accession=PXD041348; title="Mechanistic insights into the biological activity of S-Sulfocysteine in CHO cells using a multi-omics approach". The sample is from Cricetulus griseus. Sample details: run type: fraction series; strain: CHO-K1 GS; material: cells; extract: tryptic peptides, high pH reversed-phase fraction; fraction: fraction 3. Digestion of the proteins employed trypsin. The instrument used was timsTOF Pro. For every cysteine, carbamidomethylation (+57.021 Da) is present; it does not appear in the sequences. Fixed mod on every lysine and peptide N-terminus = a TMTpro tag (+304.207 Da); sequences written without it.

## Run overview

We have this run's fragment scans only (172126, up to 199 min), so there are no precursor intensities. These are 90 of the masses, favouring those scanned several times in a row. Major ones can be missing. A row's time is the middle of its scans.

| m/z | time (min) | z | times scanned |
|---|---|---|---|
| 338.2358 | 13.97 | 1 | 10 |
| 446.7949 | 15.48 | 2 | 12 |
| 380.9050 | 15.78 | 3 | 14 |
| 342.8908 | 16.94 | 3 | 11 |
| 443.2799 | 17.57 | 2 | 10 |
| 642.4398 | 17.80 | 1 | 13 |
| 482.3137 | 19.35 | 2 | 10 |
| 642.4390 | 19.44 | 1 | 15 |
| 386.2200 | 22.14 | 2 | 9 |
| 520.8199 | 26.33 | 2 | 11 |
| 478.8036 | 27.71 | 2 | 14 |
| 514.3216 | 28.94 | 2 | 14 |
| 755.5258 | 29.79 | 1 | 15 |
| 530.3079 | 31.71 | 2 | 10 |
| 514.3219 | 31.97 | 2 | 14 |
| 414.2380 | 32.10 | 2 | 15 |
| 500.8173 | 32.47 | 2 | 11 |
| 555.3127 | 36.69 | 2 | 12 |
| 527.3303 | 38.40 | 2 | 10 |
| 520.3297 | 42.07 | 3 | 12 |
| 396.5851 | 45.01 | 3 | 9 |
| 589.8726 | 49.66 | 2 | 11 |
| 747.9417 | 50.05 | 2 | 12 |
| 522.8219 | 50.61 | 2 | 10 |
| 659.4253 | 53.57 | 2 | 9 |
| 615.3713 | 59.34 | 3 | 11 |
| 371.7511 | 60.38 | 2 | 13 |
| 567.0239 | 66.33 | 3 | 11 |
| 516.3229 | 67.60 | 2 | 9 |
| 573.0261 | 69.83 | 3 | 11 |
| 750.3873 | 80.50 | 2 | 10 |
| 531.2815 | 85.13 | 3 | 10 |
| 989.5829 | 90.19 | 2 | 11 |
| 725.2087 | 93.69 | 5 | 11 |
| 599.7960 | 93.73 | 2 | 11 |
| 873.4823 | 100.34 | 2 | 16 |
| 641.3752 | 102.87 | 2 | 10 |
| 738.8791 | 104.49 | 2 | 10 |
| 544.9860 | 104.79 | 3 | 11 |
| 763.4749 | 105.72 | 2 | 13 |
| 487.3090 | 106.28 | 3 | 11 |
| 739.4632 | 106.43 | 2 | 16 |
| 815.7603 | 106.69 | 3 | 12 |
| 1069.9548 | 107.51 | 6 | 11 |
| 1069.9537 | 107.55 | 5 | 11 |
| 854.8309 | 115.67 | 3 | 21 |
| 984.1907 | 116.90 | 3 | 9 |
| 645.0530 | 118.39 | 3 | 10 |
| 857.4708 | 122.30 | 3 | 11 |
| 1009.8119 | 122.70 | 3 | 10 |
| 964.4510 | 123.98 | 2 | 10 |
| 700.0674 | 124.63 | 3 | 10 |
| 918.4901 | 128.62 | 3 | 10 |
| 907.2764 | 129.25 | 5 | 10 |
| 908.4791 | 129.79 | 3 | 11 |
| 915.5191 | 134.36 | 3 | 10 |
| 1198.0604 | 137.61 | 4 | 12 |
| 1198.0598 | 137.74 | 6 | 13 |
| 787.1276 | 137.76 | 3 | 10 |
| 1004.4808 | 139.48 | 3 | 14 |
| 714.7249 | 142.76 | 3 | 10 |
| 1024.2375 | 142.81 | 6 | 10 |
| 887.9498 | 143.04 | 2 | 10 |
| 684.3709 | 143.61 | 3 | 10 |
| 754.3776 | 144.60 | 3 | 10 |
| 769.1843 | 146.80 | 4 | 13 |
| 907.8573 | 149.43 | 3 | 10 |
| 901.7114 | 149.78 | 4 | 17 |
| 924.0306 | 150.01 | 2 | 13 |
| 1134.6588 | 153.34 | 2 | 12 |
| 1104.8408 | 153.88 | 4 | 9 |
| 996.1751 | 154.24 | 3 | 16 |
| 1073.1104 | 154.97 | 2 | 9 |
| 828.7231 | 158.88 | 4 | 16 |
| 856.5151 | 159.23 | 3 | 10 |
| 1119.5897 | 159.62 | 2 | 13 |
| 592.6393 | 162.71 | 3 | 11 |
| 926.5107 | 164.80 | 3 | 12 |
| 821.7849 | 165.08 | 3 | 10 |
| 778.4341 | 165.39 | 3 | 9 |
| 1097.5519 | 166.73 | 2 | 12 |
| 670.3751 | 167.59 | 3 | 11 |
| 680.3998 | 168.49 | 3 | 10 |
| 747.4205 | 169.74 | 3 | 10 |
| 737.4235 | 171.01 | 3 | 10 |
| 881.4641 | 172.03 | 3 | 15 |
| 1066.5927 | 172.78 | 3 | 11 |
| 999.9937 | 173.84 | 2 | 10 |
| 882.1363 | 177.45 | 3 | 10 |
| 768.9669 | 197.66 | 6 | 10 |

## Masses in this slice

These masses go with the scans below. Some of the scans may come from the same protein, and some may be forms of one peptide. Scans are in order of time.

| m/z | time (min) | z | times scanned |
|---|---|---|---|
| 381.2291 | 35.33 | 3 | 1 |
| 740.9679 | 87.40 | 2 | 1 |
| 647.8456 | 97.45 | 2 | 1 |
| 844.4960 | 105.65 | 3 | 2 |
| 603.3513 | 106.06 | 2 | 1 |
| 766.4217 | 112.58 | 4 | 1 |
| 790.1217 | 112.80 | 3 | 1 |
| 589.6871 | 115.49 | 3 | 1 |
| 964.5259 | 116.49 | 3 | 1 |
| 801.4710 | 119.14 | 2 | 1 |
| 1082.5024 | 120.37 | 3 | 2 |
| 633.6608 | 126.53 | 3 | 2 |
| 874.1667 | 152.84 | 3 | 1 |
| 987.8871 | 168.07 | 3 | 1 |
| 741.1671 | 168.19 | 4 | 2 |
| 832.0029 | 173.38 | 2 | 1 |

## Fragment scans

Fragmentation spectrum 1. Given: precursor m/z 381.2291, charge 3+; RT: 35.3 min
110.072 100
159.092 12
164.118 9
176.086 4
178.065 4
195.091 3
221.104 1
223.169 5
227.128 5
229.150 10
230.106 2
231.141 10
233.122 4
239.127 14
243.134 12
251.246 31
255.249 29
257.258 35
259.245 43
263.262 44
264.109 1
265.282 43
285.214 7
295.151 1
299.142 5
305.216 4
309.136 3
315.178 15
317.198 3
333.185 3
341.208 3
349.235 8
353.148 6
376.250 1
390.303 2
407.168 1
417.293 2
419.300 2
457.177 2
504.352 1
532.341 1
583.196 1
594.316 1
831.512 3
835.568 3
Candidate sequences: {"INGHVAAR": "75%"}
Source protein: Protein-serine/threonine kinase (Bckdk, A0A3L7I1E7), if the peptide is right
What each peak is: 110.07 -> immonium H | 305.22 -> cleaved tag | 317.20 -> y3 | 390.30 -> a1 | 504.35 -> a2 | 532.34 -> b2

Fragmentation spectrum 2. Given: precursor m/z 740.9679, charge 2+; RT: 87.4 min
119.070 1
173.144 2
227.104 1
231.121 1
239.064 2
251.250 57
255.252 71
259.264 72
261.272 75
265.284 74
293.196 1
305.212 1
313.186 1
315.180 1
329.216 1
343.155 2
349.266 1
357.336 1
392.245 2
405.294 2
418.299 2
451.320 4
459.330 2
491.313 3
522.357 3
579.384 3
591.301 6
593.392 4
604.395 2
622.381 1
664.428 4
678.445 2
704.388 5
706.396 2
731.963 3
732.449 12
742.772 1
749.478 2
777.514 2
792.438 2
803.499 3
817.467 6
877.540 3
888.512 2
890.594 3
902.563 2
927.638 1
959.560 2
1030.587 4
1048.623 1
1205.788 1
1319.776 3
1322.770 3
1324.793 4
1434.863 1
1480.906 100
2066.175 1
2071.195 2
Candidate sequences: {"SVIQAVQK": "80%", "SVLQAVQK": "10%"}
I/L variants: identical fragment masses.
Source protein: Reticulon (LOC100752666, A0A9J7JKL2)
What each peak is for the leading candidate: 305.21 -> cleaved tag | 392.25 -> b1 | 451.32 -> y1 | 491.31 -> b2 | 579.38 -> y2 | 604.40 -> b3 | 678.45 -> y3 | 731.96 -> parent-H2O²⁺ | 732.45 -> b4 | 749.48 -> y4 | 803.50 -> b5 | 877.54 -> y5 | 902.56 -> b6
Another precursor seems to contribute: GNDIIAAAK, 2+, precursor 740.95. Ions: 522.36 -> y2 | 591.30 -> b3 | 593.39 -> y3 | 664.43 -> y4 | 704.39 -> b4 | 777.51 -> y5 | 817.47 -> b5 | 888.51 -> b6 | 890.59 -> y6 | 1030.59 -> b8

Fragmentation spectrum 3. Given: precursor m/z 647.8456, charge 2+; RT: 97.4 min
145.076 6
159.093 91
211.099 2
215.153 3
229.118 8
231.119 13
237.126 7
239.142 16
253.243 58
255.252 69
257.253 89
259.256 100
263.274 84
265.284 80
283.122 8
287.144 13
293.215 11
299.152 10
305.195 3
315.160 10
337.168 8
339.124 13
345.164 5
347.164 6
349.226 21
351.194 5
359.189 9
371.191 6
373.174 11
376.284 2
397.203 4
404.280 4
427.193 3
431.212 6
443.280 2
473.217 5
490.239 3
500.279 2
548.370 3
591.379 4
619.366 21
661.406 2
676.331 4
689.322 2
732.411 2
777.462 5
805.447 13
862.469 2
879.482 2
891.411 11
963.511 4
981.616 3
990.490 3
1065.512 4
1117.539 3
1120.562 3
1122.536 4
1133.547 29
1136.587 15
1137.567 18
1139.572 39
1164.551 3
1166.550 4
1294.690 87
Candidate sequences: {"VSQWWER": "90%"}
Source protein: Very-long-chain (3R)-3-hydroxyacyl-CoA dehydratase (Hacd3, A0A8C2MJV0)
What each peak is: 159.09 -> immonium W | 376.28 -> a1 | 404.28 -> b1 | 473.22 -> y3-NH3 | 490.24 -> y3 | 591.38 -> a3 | 619.37 -> b3 | 676.33 -> y4 | 805.45 -> b4 | 891.41 -> y6 | 1120.56 -> b6

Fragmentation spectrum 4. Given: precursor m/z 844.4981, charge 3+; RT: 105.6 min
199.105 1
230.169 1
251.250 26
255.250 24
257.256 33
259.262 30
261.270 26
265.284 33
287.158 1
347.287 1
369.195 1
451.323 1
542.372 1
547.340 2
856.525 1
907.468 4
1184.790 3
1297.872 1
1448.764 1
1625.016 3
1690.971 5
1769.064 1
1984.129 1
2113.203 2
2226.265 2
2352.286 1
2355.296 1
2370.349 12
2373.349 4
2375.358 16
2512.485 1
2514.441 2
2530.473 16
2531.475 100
Candidate sequences: {"LESEGSPETLTSLKK": "90%"}
Source protein: Very-long-chain (3R)-3-hydroxyacyl-CoA dehydratase (Hacd3, A0A8C2MJV0)
What each peak is: 451.32 -> y1 | 542.37 -> y4²⁺ | 547.34 -> b2 | 856.53 -> y10²⁺ | 907.47 -> b6 | 1184.79 -> y5 | 1297.87 -> y6 | 1625.02 -> y9 | 1769.06 -> y11 | 2531.48 -> parent

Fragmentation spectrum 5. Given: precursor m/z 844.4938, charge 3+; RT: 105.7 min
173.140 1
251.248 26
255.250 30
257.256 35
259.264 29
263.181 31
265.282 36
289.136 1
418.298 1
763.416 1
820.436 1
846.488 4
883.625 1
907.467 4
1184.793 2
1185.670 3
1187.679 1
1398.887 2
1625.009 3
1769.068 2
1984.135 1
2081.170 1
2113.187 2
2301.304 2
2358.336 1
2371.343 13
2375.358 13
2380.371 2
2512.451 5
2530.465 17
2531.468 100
The same precursor as scan 4 and at about the same time. The peaks in common include that scan's b6, y5, y9 and y11.
Candidate sequences: {"LESEGSPETLTSLKK": "90%"}
Source protein: Very-long-chain (3R)-3-hydroxyacyl-CoA dehydratase (Hacd3, A0A8C2MJV0)
What each peak is: 418.30 -> b1 | 763.42 -> b4 | 820.44 -> b5 | 883.63 -> y2 | 907.47 -> b6 | 1184.79 -> y5 | 1625.01 -> y9 | 1769.07 -> y11 | 2081.17 -> b14 | 2531.47 -> parent

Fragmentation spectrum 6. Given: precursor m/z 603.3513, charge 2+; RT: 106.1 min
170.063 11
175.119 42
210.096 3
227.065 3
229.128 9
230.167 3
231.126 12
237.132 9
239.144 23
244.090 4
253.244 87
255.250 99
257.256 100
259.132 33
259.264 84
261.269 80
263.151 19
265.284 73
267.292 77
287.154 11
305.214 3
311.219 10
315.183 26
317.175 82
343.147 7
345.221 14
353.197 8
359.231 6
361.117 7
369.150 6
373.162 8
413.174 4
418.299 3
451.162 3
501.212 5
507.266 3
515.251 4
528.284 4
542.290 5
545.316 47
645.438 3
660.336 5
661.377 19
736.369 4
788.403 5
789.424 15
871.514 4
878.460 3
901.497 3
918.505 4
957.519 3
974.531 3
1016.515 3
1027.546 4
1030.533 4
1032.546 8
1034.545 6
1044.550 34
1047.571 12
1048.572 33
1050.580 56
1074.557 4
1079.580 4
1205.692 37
Candidate sequences: {"LQDWALR": "90%"}
Source protein: guanidinoacetate N-methyltransferase (A0A8C2N5V9)
What each peak is: 175.12 -> y1 | 305.21 -> cleaved tag | 418.30 -> b1 | 528.28 -> y4-NH3 | 545.32 -> y4 | 660.34 -> y5 | 661.38 -> b3 | 788.40 -> y6 | 918.51 -> b5 | 1205.69 -> parent

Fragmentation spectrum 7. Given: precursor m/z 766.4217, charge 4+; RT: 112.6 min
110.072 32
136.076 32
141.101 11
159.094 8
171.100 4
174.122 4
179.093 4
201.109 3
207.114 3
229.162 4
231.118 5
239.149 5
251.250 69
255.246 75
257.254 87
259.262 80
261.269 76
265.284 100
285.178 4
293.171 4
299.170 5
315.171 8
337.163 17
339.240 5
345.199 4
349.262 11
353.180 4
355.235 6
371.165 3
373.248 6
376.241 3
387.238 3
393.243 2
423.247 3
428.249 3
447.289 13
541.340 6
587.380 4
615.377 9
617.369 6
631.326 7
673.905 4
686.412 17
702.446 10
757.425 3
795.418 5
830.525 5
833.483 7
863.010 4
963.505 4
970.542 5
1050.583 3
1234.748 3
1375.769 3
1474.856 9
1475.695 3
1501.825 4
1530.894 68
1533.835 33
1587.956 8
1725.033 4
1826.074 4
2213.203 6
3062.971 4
Candidate sequences: {"AAPAAYDASDTHLQILGKPVMER": "99%"}
Source protein: guanidinoacetate N-methyltransferase (A0A8C2N5V9)
What each peak is: 110.07 -> immonium H | 136.08 -> immonium Y | 447.29 -> b2 | 587.38 -> a4 | 615.38 -> b4 | 617.37 -> y8²⁺ | 631.33 -> y5 | 673.91 -> y9²⁺ | 686.41 -> b5 | 863.01 -> y12²⁺ | 963.51 -> b22³⁺ | 1474.86 -> y10 | 1475.70 -> b12 | 1587.96 -> y11 | 1725.03 -> y12 | 1826.07 -> y13

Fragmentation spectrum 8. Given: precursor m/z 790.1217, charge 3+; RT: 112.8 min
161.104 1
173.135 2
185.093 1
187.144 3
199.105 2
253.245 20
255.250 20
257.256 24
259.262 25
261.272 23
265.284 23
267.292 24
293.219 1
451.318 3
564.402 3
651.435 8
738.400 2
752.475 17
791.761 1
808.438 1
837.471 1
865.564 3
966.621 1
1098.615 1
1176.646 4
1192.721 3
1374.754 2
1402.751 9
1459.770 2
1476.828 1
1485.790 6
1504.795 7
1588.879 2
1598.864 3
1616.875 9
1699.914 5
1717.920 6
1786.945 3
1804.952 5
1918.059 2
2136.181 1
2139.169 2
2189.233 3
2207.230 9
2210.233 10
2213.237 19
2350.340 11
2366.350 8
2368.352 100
Candidate sequences: {"LRLESEGSPETLTSLK": "90%"}
Source protein: Very-long-chain (3R)-3-hydroxyacyl-CoA dehydratase (Hacd3, A0A8C2MJV0)
What each peak is: 451.32 -> y1 | 564.40 -> y2 | 651.44 -> y3 | 752.48 -> y4 | 865.56 -> y5 | 966.62 -> y6 | 1176.65 -> b8 | 1192.72 -> y8 | 1374.75 -> a10 | 1402.75 -> b10 | 1485.79 -> b11-H2O | 1588.88 -> a12 | 1598.86 -> b12-H2O | 1616.88 -> b12 | 1699.91 -> b13-H2O | 1717.92 -> b13 | 1786.95 -> b14-H2O | 1804.95 -> b14 | 1918.06 -> b15 | 2368.35 -> parent

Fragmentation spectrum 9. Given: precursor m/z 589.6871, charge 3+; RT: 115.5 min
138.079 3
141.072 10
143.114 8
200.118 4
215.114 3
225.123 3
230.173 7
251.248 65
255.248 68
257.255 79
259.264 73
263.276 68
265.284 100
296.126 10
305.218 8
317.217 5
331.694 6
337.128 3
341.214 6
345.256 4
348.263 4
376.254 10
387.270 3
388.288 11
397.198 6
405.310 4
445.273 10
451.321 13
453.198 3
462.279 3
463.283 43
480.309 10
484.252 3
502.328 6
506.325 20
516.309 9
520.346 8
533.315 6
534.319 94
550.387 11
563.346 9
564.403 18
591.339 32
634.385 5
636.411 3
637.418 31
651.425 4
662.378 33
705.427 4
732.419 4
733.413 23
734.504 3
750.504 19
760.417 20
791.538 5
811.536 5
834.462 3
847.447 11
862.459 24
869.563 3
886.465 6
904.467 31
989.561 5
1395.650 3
Candidate sequences: {"ASAPESGLLSKV": "99%"}
Source protein: Isochorismatase domain-containing protein 1 (Isoc1, A0A8C2M125)
What each peak is: 376.25 -> b1 | 445.27 -> b2-H2O | 463.28 -> b2 | 506.33 -> a3 | 516.31 -> b3-H2O | 534.32 -> b3 | 550.39 -> y2 | 637.42 -> y3 | 732.42 -> a5 | 750.50 -> y4 | 760.42 -> b5 | 847.45 -> b6 | 886.47 -> b7-H2O | 904.47 -> b7
Another precursor seems to contribute: TGQAAELGGLLK, 3+, precursor 589.36. Ions: 451.32 -> y1 | 564.40 -> y2 | 591.34 -> b3 | 662.38 -> b4 | 733.41 -> b5 | 734.50 -> y4 | 862.46 -> b6

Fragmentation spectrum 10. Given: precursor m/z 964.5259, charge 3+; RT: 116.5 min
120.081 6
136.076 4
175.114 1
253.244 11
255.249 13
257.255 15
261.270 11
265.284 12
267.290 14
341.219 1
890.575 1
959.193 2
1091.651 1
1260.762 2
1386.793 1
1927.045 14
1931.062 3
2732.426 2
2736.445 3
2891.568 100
Candidate sequences: {"TVTSFYNQSAIDVAAEKPSVR": "60%"}
Source protein: Protein-serine/threonine kinase (Bckdk, A0A3L7I1E7), if the peptide is right
What each peak is: 120.08 -> immonium F | 136.08 -> immonium Y | 890.58 -> y5 | 1260.76 -> y9 | 2891.57 -> parent

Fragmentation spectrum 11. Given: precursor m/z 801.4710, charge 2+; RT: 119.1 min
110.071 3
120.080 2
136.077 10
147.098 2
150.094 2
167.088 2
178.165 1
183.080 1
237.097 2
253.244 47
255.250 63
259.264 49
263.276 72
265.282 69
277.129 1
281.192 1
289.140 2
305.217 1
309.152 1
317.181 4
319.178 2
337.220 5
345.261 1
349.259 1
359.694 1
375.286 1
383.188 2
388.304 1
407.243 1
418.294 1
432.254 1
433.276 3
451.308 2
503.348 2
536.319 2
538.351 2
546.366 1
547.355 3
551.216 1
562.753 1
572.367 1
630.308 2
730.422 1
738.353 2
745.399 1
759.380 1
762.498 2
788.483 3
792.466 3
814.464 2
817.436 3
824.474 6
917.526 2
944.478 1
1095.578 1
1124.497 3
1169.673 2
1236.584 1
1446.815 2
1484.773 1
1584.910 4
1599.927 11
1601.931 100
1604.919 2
Candidate sequences: {"QILEEFSK": "55%"}
Source protein: Heterogeneous nuclear ribonucleoprotein Q (H671_4g13231, A0A061I7Q1), if the peptide is right
What each peak is: 120.08 -> immonium F | 305.22 -> cleaved tag | 433.28 -> b1 | 538.35 -> y2 | 788.48 -> b4 | 792.47 -> parent-H2O²⁺ | 814.46 -> y4 | 917.53 -> b5 | 1169.67 -> y7 | 1601.93 -> parent

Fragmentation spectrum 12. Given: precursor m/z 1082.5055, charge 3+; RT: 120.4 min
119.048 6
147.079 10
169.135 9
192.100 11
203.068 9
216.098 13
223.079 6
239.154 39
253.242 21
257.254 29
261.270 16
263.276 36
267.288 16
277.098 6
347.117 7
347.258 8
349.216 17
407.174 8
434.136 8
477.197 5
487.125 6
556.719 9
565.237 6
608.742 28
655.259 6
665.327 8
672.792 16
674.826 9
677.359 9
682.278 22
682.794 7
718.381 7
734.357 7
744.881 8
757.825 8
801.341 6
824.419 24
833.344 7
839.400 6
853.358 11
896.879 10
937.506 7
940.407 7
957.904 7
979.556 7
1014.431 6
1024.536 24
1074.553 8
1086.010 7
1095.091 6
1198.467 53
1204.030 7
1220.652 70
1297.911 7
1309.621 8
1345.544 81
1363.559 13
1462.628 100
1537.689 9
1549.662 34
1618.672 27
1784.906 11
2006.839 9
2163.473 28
Candidate sequences: {"SCGSSCADSFVSSSSSQPVSIFSTSQVR": "90%"}
Source protein: Reticulon (LOC100752666, A0A9J7JKL2)
What each peak is: 203.07 -> internal DS | 216.10 -> internal SQ | 434.14 -> internal SCAD | 677.36 -> y6 | 718.38 -> y13²⁺ | 824.42 -> y7 | 937.51 -> y8 | 1014.43 -> b7 | 1024.54 -> y9 | 1198.47 -> b9-H2O | 1220.65 -> y11 | 1345.54 -> b10-H2O | 1363.56 -> b10 | 1462.63 -> b11 | 1549.66 -> b12 | 1618.67 -> b13-H2O

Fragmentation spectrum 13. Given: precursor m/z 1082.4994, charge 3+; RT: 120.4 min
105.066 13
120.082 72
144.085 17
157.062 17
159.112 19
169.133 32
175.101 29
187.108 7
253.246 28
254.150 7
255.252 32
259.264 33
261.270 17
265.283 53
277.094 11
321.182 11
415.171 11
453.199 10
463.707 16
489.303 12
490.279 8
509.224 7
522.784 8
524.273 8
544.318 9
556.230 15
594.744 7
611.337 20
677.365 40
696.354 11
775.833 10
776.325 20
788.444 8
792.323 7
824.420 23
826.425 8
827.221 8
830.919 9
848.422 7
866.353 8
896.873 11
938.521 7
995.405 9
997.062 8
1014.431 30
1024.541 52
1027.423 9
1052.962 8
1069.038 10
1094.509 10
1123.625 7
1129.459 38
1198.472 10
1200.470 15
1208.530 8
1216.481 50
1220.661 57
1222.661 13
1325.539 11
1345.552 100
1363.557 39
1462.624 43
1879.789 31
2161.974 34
Same precursor as scan 12 and at about the same time. Shared peaks include that scan's b7, b10, b11, y6, y7, y9 and y11.
Candidate sequences: {"SCGSSCADSFVSSSSSQPVSIFSTSQVR": "90%"}
Source protein: Reticulon (LOC100752666, A0A9J7JKL2)
What each peak is: 120.08 -> immonium F | 159.11 -> internal VS-CO | 187.11 -> internal VS | 677.37 -> y6 | 824.42 -> y7 | 1014.43 -> b7 | 1024.54 -> y9 | 1129.46 -> b8 | 1198.47 -> b9-H2O | 1216.48 -> b9 | 1220.66 -> y11 | 1345.55 -> b10-H2O | 1363.56 -> b10 | 1462.62 -> b11 | 1879.79 -> b16-H2O

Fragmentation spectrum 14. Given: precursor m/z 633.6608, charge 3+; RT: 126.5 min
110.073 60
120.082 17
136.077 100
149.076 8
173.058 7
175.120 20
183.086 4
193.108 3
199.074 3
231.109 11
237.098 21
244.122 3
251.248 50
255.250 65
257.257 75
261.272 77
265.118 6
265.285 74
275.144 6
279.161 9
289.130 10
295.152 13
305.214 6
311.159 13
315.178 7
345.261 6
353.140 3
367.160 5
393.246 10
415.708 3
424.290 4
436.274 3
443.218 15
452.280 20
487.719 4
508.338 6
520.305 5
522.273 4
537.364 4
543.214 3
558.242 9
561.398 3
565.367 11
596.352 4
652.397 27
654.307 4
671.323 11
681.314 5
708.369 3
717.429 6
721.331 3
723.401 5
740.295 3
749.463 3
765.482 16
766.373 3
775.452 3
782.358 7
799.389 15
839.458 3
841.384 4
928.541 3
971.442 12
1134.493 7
Candidate sequences: {"FLSLYGDQLDMHR": "99%"}
Source protein: Isochorismatase domain-containing protein 1 (Isoc1, A0A8C2M125)
What each peak is: 110.07 -> immonium H | 120.08 -> immonium F | 136.08 -> immonium Y | 175.12 -> y1 | 295.15 -> y2-NH3 | 305.21 -> cleaved tag | 424.29 -> a1 | 443.22 -> y3 | 452.28 -> b1 | 537.36 -> a2 | 558.24 -> y4 | 565.37 -> b2 | 652.40 -> b3 | 654.31 -> y5-NH3 | 671.32 -> y5 | 765.48 -> b4 | 782.36 -> y6-NH3 | 799.39 -> y6 | 928.54 -> b5 | 971.44 -> y8 | 1134.49 -> y9

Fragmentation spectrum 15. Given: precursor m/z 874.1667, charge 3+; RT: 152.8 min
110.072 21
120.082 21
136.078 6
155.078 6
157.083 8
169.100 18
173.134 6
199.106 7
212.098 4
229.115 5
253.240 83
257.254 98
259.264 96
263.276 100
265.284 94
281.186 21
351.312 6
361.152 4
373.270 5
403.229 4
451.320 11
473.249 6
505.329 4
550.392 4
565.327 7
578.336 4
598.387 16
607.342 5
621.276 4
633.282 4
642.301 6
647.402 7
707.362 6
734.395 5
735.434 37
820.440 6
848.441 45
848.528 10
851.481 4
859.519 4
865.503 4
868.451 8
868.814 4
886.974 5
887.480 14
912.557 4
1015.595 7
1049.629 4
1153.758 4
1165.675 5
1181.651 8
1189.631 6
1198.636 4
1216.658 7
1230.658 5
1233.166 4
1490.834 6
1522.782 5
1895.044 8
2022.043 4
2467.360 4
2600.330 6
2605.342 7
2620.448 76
Candidate sequences: {"SDVQNPAISITENVLHFK": "80%"}
Source protein: Very-long-chain (3R)-3-hydroxyacyl-CoA dehydratase (Hacd3, A0A8C2MJV0), if the peptide is right
What each peak is: 110.07 -> immonium H | 120.08 -> immonium F | 451.32 -> y1 | 578.34 -> a3 | 598.39 -> y2 | 734.40 -> b4 | 735.43 -> y3 | 848.44 -> b5 | 848.53 -> y4 | 1198.64 -> b9-H2O | 1216.66 -> b9 | 2620.45 -> parent

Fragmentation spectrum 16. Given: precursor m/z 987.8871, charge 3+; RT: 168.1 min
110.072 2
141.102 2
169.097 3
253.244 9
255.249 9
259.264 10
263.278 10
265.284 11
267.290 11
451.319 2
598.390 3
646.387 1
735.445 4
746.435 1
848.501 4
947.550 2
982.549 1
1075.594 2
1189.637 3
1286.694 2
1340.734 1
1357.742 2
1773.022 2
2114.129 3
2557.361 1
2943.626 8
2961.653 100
Candidate sequences: {"VELSDVQNPAISITENVLHFK": "90%"}
Source protein: Very-long-chain (3R)-3-hydroxyacyl-CoA dehydratase (Hacd3, A0A8C2MJV0)
What each peak is: 110.07 -> immonium H | 451.32 -> y1 | 598.39 -> y2 | 735.45 -> y3 | 746.44 -> y10²⁺ | 947.55 -> b6 | 1075.59 -> b7 | 1189.64 -> b8 | 1286.69 -> b9 | 1357.74 -> b10 | 1773.02 -> y13 | 2114.13 -> b17 | 2961.65 -> parent

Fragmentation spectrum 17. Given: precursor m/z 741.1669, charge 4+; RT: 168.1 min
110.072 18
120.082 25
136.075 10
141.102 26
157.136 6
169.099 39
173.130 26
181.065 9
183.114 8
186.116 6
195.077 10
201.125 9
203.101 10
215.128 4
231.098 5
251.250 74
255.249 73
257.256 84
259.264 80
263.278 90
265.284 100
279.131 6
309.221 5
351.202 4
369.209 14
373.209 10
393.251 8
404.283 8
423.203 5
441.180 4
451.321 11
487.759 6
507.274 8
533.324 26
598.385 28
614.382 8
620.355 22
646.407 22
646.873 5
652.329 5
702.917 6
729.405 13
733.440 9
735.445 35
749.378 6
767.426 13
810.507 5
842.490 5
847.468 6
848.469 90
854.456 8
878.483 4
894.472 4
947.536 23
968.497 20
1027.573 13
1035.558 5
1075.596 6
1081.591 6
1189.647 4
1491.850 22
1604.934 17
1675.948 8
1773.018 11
Same neutral mass as scan 16, in a different charge state and at about the same time. The peaks in common include scan 16's b6, b7, b8, y1, y2, y3 and y13.
Candidate sequences: {"VELSDVQNPAISITENVLHFK": "99%"}
Source protein: Very-long-chain (3R)-3-hydroxyacyl-CoA dehydratase (Hacd3, A0A8C2MJV0)
What each peak is: 110.07 -> immonium H | 120.08 -> immonium F | 404.28 -> b1 | 451.32 -> y1 | 533.32 -> b2 | 598.39 -> y2 | 646.41 -> b3 | 702.92 -> y9²⁺ | 733.44 -> b4 | 735.45 -> y3 | 848.47 -> b5 | 947.54 -> b6 | 1075.60 -> b7 | 1189.65 -> b8 | 1491.85 -> y10 | 1604.93 -> y11 | 1675.95 -> y12 | 1773.02 -> y13

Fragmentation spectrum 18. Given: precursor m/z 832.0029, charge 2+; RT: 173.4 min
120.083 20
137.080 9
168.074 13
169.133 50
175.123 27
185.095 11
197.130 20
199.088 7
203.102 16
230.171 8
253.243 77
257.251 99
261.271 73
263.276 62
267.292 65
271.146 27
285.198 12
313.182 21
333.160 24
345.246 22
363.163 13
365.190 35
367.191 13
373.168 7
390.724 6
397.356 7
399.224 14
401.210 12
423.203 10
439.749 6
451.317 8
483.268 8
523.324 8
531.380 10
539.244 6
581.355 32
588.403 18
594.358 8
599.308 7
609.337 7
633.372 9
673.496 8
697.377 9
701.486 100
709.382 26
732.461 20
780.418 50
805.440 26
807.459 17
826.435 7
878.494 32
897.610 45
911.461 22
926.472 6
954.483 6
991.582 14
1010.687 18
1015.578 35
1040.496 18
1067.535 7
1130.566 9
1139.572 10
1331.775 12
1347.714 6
Candidate sequences: {"ILGIPVIITEQY": "30%"}
Source protein: Isochorismatase domain-containing protein 1 (Isoc1, A0A8C2M125), if the peptide is right
What each peak is: 531.38 -> b2 | 588.40 -> b3 | 673.50 -> a4 | 701.49 -> b4 | 897.61 -> b6 | 1010.69 -> b7

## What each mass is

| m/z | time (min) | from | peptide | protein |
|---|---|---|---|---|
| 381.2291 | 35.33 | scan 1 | INGHVAAR (uncertain) | Bckdk, if the peptide is right |
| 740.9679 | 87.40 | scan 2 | SVIQAVQK (I or L uncertain) | Reticulon (A0A9J7JKL2) |
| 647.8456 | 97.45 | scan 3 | VSQWWER | Hacd3 |
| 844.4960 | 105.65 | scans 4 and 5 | LESEGSPETLTSLKK | Hacd3 |
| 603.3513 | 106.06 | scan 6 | LQDWALR | guanidinoacetate N-methyltransferase (A0A8C2N5V9) |
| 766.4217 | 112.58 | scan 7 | AAPAAYDASDTHLQILGKPVMER | guanidinoacetate N-methyltransferase (A0A8C2N5V9) |
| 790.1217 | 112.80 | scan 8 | LRLESEGSPETLTSLK | Hacd3 |
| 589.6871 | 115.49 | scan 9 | ASAPESGLLSKV | Isoc1 |
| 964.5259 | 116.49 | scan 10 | TVTSFYNQSAIDVAAEKPSVR (uncertain) | Bckdk, if the peptide is right |
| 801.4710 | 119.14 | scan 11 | QILEEFSK (uncertain) | Heterogeneous nuclear ribonucleoprotein Q (A0A061I7Q1), if the peptide is right |
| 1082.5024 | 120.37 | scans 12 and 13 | SCGSSCADSFVSSSSSQPVSIFSTSQVR | Reticulon (A0A9J7JKL2) |
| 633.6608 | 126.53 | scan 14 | FLSLYGDQLDMHR | Isoc1 |
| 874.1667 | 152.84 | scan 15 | SDVQNPAISITENVLHFK (uncertain) | Hacd3, if the peptide is right |
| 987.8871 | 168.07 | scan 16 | VELSDVQNPAISITENVLHFK | Hacd3 |
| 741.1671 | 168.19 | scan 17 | VELSDVQNPAISITENVLHFK | Hacd3 |
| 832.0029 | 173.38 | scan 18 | ILGIPVIITEQY (only a guess) | Isoc1, if the peptide is right |

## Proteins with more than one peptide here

- Scans 2, 12 and 13: 2 peptides of Reticulon (LOC100752666, A0A9J7JKL2). These scans cover residues 43-70 and 123-130 of its 257 residues.
- Scans 3, 4, 5, 8, 16 and 17: 4 peptides of Very-long-chain (3R)-3-hydroxyacyl-CoA dehydratase (Hacd3, A0A8C2MJV0). These scans cover residues 23-43, 86-92 and 131-147 of its 362 residues. Scan 15 may belong here too.
- Scans 6 and 7: 2 peptides of guanidinoacetate N-methyltransferase (A0A8C2N5V9). These scans cover residues 22-44 and 99-105 of its 259 residues.
- Scans 9 and 14: 2 peptides of Isochorismatase domain-containing protein 1 (Isoc1, A0A8C2M125). These scans cover residues 53-65 and 286-297 of its 297 residues. Scan 18 may belong here too.